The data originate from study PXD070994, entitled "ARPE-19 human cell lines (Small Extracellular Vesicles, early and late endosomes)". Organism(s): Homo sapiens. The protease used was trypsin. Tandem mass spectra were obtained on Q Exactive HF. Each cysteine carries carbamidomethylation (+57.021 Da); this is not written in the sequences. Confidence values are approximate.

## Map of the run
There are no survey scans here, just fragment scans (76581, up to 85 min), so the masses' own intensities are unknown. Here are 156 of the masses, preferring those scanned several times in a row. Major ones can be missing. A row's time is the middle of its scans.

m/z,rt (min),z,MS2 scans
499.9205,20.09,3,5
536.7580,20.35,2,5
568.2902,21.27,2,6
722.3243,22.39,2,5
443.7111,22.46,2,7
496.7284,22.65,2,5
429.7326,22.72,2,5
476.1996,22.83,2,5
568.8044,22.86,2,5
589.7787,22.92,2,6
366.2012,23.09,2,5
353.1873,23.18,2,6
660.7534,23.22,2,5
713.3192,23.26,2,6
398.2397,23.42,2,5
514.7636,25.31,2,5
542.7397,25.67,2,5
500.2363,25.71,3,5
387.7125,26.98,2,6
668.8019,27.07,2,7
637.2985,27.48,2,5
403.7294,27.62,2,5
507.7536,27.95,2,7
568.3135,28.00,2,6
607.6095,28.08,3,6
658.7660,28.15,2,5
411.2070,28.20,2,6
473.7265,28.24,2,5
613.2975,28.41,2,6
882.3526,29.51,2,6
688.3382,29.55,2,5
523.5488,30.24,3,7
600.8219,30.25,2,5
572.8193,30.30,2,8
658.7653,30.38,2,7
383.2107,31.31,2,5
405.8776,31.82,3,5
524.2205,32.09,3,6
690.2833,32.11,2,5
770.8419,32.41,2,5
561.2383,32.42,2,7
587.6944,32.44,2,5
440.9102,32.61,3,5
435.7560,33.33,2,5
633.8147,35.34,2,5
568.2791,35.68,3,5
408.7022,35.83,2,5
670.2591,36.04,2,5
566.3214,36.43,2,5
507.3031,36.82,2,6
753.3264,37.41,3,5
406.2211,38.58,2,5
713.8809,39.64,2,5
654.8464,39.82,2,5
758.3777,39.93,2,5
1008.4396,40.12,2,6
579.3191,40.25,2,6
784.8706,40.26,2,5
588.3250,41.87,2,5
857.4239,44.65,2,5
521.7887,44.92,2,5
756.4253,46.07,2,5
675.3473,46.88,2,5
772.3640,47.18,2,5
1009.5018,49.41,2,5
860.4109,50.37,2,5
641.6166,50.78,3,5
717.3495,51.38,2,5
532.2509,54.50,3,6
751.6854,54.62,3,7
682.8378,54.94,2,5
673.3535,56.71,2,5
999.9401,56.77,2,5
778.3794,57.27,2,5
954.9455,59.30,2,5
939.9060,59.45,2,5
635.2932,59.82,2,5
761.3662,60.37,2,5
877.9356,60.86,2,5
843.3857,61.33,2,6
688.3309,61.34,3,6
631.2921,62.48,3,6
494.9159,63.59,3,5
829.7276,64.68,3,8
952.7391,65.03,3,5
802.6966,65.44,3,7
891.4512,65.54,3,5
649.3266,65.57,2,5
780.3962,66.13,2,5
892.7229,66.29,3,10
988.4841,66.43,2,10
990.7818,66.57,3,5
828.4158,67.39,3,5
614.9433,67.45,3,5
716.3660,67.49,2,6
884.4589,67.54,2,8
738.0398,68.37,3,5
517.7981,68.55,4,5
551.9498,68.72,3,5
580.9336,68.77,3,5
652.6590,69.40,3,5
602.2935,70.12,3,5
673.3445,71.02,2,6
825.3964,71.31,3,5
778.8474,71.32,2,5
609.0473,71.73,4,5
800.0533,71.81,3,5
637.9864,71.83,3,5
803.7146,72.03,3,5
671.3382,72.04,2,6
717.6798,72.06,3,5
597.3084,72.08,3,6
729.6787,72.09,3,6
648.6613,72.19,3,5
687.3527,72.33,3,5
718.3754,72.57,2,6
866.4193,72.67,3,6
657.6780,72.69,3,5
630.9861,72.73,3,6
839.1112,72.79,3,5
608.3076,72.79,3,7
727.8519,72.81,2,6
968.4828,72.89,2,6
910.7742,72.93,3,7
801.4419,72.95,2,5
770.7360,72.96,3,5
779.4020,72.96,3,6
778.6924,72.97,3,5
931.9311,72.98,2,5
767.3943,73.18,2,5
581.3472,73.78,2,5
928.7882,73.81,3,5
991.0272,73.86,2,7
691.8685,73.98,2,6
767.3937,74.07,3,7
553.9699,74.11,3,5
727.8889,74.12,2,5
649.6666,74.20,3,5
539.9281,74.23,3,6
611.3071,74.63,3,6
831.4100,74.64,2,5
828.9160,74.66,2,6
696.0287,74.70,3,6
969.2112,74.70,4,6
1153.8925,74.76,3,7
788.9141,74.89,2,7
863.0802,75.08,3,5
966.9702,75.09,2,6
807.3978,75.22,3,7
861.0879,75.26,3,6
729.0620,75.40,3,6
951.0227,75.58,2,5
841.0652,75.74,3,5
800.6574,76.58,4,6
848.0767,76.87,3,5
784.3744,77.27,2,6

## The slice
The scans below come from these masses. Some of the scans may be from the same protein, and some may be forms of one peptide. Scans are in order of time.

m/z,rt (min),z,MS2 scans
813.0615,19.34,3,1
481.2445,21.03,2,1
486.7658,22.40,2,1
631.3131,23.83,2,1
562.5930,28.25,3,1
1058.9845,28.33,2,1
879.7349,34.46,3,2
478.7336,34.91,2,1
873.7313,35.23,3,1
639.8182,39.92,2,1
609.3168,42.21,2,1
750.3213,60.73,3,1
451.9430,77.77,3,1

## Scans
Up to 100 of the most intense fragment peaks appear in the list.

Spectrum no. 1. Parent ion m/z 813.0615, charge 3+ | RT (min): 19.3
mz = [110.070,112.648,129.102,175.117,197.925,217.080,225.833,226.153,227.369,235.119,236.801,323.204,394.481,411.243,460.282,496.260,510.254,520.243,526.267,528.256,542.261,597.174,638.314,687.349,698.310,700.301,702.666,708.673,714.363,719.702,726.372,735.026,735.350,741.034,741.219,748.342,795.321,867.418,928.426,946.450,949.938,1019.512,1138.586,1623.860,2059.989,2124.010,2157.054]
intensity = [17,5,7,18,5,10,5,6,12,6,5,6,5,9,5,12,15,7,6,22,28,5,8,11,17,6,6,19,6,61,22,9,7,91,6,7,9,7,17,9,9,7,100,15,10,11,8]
What each peak is:
175.117	y_1 +R
460.282	y_4 +ATL
726.372	y_6 +HE
928.426	y_8 +SD
1138.586	y_10 +PI
638.314	y_11^2 +H
949.938	y_16^2
2124.010	y_18 +PK
708.673	y_18^3
217.080	b_2 +TD
2157.054	y_19-CH4SO
323.204	internal-PPK
110.070	imm H
Top hit: TDPPKTHM[Oxidation]THHPISDHEATLR (prob. 90%)

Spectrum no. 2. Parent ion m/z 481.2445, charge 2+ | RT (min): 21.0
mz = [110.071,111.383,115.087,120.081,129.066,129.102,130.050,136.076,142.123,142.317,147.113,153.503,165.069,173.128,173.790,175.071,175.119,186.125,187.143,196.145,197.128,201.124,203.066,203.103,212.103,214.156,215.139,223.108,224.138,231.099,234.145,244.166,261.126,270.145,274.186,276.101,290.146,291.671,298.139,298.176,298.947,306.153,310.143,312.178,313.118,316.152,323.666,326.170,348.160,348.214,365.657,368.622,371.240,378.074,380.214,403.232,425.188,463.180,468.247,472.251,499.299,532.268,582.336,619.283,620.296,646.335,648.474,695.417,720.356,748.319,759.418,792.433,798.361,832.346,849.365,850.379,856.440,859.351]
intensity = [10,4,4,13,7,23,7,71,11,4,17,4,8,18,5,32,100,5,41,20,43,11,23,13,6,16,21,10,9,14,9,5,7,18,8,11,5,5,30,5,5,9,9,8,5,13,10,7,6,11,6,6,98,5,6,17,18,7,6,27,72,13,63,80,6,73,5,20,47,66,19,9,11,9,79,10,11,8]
What each peak is:
175.119	y_1 +R
274.186	y_2 +V
371.240	y_3 +P
499.299	y_4 +Q
646.335	y_5 +M[Oxidation]
323.666	y_5^2
759.418	y_6 +L
380.214	y_6^2
203.066	b_2 +DS
316.152	b_3 +L
582.336	y_5-CH4SO
291.671	y_5-CH4SO^2
695.417	y_6-CH4SO
348.214	y_6-CH4SO^2
298.139	b_3-H2O
175.071	a_2
348.160	internal-SLM[Oxidation]
Top hit: DSLM[Oxidation]QPVR (prob. 99%)

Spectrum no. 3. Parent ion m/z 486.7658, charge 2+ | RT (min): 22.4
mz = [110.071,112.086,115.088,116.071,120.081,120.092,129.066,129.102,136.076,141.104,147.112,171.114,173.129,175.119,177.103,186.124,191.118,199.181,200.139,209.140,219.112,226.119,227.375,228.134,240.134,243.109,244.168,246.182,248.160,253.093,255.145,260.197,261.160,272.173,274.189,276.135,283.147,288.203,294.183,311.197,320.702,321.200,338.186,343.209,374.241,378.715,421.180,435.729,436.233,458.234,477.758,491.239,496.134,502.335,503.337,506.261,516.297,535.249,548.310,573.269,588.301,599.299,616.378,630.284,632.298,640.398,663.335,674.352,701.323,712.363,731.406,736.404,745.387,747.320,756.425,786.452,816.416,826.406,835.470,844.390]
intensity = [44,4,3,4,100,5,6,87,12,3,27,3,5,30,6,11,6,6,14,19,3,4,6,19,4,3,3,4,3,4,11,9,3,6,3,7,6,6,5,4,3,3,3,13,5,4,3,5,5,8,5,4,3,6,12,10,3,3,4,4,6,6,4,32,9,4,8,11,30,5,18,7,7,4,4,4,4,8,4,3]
What each peak is:
147.112	y_1 +K
246.182	y_2 +V
374.241	y_3 +Q
736.404	y_6 +TFN
835.470	y_7 +V
338.186	b_3 +HVT
599.299	b_5 +FN
826.406	b_7 +QV
129.102	y_1-H2O
209.140	a_2
477.758	precursor-H2O^2
110.071	imm H
120.081	imm F
Top hit: HVTFNQVK (prob. 65%); something else (prob. 35%)

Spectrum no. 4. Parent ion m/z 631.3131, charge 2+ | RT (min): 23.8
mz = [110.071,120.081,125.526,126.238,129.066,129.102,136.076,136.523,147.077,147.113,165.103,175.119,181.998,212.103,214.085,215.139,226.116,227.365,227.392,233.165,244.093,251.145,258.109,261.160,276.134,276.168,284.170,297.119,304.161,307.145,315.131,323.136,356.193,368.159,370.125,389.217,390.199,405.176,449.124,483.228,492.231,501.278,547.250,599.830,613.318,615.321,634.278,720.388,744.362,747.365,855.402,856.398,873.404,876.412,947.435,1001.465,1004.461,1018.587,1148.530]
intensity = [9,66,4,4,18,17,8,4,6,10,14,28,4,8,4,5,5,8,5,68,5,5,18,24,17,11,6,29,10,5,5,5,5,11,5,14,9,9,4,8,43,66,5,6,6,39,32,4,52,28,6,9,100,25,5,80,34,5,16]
What each peak is:
175.119	y_1 +R
276.168	y_2 +T
501.278	y_4 +PQ
615.321	y_5 +N
744.362	y_6 +E
873.404	y_7 +E
1001.465	y_8 +Q
1148.530	y_9 +F
261.160	b_2 +IF
389.217	b_3 +Q
855.402	y_7-H2O
492.231	y_8-H2O^2
233.165	a_2
212.103	internal-NP
244.093	internal-EN
258.109	internal-QE
276.134	internal-FQ
405.176	internal-FQE
120.081	imm F
Top hit: IFQEENPQTR (prob. 99%)

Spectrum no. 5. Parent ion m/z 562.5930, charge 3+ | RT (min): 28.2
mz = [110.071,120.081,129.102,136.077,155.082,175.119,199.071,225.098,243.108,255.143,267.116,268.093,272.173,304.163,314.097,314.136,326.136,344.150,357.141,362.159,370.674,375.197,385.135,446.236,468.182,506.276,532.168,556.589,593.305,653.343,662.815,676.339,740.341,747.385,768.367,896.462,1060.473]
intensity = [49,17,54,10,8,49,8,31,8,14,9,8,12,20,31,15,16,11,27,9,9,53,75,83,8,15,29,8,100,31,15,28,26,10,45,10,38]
What each peak is:
175.119	y_1 +R
272.173	y_2 +P
506.276	y_4 +SF
653.343	y_5 +F
768.367	y_6 +D
896.462	y_7 +K
662.815	y_11^2
225.098	b_2 +HS
362.159	b_3 +H
255.143	y_2-NH3
344.150	b_3-H2O
556.589	precursor-H2O^3
110.071	imm H
120.081	imm F
Top hit: HSHPSDEKDFSFPR (prob. 99%)

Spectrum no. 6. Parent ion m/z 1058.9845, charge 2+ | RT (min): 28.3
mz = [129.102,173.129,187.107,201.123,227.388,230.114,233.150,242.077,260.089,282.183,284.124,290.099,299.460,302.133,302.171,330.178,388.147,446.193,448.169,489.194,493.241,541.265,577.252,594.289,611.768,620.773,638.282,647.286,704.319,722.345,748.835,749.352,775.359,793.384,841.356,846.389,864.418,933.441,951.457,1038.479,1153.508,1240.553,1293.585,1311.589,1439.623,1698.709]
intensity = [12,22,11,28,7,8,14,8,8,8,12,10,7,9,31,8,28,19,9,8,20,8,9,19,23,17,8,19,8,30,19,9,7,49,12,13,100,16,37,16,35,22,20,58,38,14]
What each peak is:
233.150	y_2 +LT
330.178	b_4
493.241	b_5 +Y
594.289	b_6 +T
722.345	b_7 +Q
793.384	b_8 +A
864.418	b_9 +A
951.457	b_10 +S
1038.479	b_11 +S
1153.508	b_12 +D
577.252	b_12^2
1240.553	b_13 +S
620.773	b_13^2
1311.589	b_14 +A
1439.623	b_15 +Q
748.835	b_16^2 +G
1698.709	b_18 +SD
302.171	y_3-H2O
775.359	b_8-H2O
933.441	b_10-H2O
611.768	b_13-H2O^2
1293.585	b_14-H2O
647.286	b_14-H2O^2
841.356	b_18-NH3^2
173.129	internal-SL-CO
187.107	internal-VS
201.123	internal-SL
230.114	internal-TQ
242.077	internal-GSD-H2O
260.089	internal-GSD
284.124	internal-SDV-H2O
290.099	internal-SSD
302.133	internal-SDV
388.147	internal-QGSD
Top hit: KGGSYTQAASSDSAQGSDVSLT (prob. 99%)

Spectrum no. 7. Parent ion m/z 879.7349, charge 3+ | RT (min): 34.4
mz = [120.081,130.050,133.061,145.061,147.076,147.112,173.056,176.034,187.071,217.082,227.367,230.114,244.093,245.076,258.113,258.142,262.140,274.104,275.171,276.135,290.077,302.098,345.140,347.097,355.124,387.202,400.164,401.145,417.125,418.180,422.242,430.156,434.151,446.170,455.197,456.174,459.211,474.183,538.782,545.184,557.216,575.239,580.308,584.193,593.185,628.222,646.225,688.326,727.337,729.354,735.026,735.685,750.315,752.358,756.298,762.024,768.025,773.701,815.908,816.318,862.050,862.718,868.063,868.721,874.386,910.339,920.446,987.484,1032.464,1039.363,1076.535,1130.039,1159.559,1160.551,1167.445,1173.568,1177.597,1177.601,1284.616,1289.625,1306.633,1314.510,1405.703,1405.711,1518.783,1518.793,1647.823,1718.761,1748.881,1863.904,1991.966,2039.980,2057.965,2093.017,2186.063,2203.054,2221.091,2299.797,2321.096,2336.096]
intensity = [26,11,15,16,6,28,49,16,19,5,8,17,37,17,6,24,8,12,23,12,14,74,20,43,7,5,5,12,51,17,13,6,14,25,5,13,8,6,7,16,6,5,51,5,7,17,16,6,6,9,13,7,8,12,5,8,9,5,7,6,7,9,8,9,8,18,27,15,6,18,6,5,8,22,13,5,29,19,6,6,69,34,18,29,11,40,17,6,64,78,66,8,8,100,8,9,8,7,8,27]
What each peak is:
147.112	y_1 +K
275.171	y_2 +Q
422.242	y_3 +F
580.308	y_5 +GT
752.358	y_7 +GD
920.446	y_9 +PA
538.782	y_10^2 +R
1177.597	y_11 +T
1306.633	y_12 +E
1405.711	y_13 +V
1518.793	y_14 +L
1647.823	y_15 +E
1748.881	y_16 +T
1863.904	y_17 +D
1991.966	y_18 +Q
2093.017	y_19 +T
2221.091	y_20 +Q
2336.096	y_21 +D
173.056	b_2 +DG
302.098	b_3 +E
417.125	b_4 +D
545.184	b_5 +Q
646.225	b_6 +T
258.142	y_2-NH3
1289.625	y_12-NH3
815.908	y_15-NH3^2
987.484	y_18-H2O^2
2203.054	y_20-H2O
1159.559	y_21-H2O^2
628.222	b_6-H2O
145.061	a_2
274.104	a_3
187.071	internal-GE
217.082	internal-DT
230.114	internal-QT
244.093	internal-DQ
245.076	internal-ED
276.135	internal-FQ
345.140	internal-DQT
430.156	internal-GEDQ
459.211	internal-DTEL
474.183	internal-EDQT
120.081	imm F
Top hit: DGEDQTQDTELVETRPAGDGTFQK (prob. 99%)

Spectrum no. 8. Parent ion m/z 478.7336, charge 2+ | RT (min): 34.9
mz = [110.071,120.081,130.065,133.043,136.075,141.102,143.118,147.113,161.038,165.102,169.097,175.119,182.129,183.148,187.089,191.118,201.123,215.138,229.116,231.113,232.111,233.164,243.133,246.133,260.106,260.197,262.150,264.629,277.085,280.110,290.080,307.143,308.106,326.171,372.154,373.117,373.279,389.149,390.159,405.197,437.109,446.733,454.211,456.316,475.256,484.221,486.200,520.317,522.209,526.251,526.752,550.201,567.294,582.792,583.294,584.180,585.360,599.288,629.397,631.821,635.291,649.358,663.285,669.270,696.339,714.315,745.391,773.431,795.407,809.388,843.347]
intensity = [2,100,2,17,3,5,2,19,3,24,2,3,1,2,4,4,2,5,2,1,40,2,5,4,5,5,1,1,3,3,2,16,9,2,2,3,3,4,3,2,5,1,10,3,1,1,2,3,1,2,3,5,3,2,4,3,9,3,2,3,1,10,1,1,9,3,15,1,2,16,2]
What each peak is:
147.113	y_1 +K
260.197	y_2 +I
373.279	y_3 +L
520.317	y_4 +M[Oxidation]
649.358	y_5 +E
809.388	y_6 +C
405.197	y_6^2
308.106	b_2 +FC
584.180	b_4 +EM[Oxidation]
456.316	y_4-CH4SO
585.360	y_5-CH4SO
745.391	y_6-CH4SO
280.110	a_2
446.733	precursor-CH4SO^2
550.201	internal-CEM[Oxidation]L
120.081	imm F
133.043	imm C(cam)
Top hit: FCEM[Oxidation]LIK (prob. 99%)

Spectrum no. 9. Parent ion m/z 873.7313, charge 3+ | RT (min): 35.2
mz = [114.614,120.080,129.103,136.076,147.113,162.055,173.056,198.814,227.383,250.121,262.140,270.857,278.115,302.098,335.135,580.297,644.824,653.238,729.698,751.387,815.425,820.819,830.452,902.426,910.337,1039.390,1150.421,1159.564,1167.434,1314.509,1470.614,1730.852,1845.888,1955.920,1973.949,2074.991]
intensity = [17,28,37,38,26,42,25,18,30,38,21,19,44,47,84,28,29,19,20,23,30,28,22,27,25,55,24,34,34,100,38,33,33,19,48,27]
What each peak is:
147.113	y_1 +K
902.426	y_9
1159.564	y_11 +TR
580.297	y_11^2
644.824	y_12^2 +E
815.425	y_15^2 +ELV
1730.852	y_16 +T
1845.888	y_17 +D
1973.949	y_18 +Q
2074.991	y_19 +T
173.056	b_2 +DG
302.098	b_3 +E
129.103	y_1-H2O
1955.920	y_18-H2O
1314.509	b_12-NH3
120.080	imm F
Top hit: DGEDQTQDTELVETRPAGD[Dehydrated]GTFQK (prob. 20%); DGEDQTQDTELVETRPAGDGT[Dehydrated]FQK (prob. 10%); something else (prob. 70%)
Localization is not certain.

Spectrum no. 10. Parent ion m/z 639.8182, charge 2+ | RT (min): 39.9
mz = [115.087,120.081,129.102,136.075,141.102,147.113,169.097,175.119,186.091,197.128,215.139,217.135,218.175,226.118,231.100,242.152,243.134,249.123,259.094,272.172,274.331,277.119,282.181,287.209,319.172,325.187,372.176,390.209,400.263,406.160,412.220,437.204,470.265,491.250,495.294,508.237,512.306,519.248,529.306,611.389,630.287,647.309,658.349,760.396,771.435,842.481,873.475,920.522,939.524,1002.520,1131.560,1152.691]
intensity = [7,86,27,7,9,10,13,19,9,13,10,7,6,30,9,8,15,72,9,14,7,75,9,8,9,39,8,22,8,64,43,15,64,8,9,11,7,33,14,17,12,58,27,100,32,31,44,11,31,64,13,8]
What each peak is:
175.119	y_1 +R
319.172	y_3 +GS
390.209	y_4 +A
647.309	y_6 +QE
873.475	y_8 +IL
1002.520	y_9 +E
1131.560	y_10 +E
277.119	b_2 +FE
406.160	b_3 +E
519.248	b_4 +I
760.396	b_6 +LQ
630.287	y_6-NH3
249.123	a_2
491.250	a_4
215.139	internal-EI-CO
242.152	internal-LQ
243.134	internal-EI
259.094	internal-EE
372.176	internal-EEI
120.081	imm F
Top hit: FEEILQEAGSR (prob. 99%)

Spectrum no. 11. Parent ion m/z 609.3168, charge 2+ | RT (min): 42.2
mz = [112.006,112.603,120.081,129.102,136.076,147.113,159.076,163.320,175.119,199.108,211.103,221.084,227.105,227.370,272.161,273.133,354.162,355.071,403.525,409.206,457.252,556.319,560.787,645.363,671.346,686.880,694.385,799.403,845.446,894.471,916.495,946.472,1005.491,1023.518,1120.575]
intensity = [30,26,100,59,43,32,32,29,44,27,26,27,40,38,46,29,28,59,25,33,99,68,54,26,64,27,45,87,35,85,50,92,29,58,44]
What each peak is:
175.119	y_1 +R
457.252	y_4 +GPQ
556.319	y_5 +V
671.346	y_6 +D
799.403	y_7 +Q
946.472	y_8 +F
159.076	b_2 +TG
272.161	b_3 +L
120.081	imm F
Top hit: TGLFQDVGPQR (prob. 99%)

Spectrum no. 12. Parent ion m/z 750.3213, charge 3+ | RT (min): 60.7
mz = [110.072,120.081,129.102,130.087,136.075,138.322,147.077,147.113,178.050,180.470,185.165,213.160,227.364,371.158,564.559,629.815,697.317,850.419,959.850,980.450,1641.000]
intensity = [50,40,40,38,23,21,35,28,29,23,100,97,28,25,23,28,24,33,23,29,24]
What each peak is: nothing assigned
Top hit: none found

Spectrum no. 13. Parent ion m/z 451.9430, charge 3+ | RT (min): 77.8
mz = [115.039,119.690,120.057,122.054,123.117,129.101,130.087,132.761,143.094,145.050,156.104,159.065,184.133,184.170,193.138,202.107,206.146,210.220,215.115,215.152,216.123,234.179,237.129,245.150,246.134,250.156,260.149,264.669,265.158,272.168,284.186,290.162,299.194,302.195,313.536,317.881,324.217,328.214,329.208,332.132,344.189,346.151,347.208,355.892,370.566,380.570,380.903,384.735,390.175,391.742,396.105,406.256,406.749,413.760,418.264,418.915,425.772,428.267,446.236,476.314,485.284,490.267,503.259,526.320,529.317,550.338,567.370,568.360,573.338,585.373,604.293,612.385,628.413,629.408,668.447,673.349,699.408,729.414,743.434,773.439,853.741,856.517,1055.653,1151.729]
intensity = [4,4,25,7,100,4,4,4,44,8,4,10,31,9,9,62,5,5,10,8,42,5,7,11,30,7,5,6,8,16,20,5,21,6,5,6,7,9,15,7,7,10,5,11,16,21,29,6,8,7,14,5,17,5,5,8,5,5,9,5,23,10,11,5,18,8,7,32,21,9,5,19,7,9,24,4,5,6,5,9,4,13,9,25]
What each peak is:
272.168	y_2 +PR
428.267	y_3 +R
250.156	y_4^2 +A
612.385	y_5 +L
Top hit: SALLERALARPR selected as M+1 (prob. 40%); something else (prob. 60%)

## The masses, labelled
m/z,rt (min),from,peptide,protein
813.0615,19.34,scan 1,TDPPKTHM[Oxidation]THHPISDHEATLR,HLA-A
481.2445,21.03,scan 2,DSLM[Oxidation]QPVR,VPS4A
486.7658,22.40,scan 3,HVTFNQVK (uncertain),"WARS1, if the peptide is right"
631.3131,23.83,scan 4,IFQEENPQTR,SLC44A5 (or a close relative)
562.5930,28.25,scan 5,HSHPSDEKDFSFPR,SLC4A2
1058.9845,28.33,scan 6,KGGSYTQAASSDSAQGSDVSLT,HLA-A
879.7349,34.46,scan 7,DGEDQTQDTELVETRPAGDGTFQK,HLA-A (or a close relative)
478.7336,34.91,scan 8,FCEM[Oxidation]LIK,MITD1
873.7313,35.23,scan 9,DGEDQTQDTELVETRPAGD[Dehydrated]GTFQK (only a guess),"HLA-A (or a close relative), if the peptide is right"
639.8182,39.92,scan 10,FEEILQEAGSR,SLC4A2
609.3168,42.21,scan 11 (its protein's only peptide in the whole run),TGLFQDVGPQR,ADGRG6 (rests on one peptide)
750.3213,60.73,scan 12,unlabelled,-
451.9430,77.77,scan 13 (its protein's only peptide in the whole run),SALLERALARPR selected as M+1 (only a guess),"TRAPPC5, if the peptide is right (rests on one peptide)"

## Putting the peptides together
- Scans 1, 6 and 7: 3 peptides of HLA class I histocompatibility antigen, A alpha chain (HLA-A, P04439). These scans cover residues 206-226, 244-267 and 340-361 of its 365 residues. 1 of the peptides could also come from a close relative. Scan 9 may belong here too.
- Scans 5 and 10: 2 peptides of Anion exchange protein 2 (SLC4A2, P04920). These scans cover residues 47-57 and 427-440 of its 1241 residues.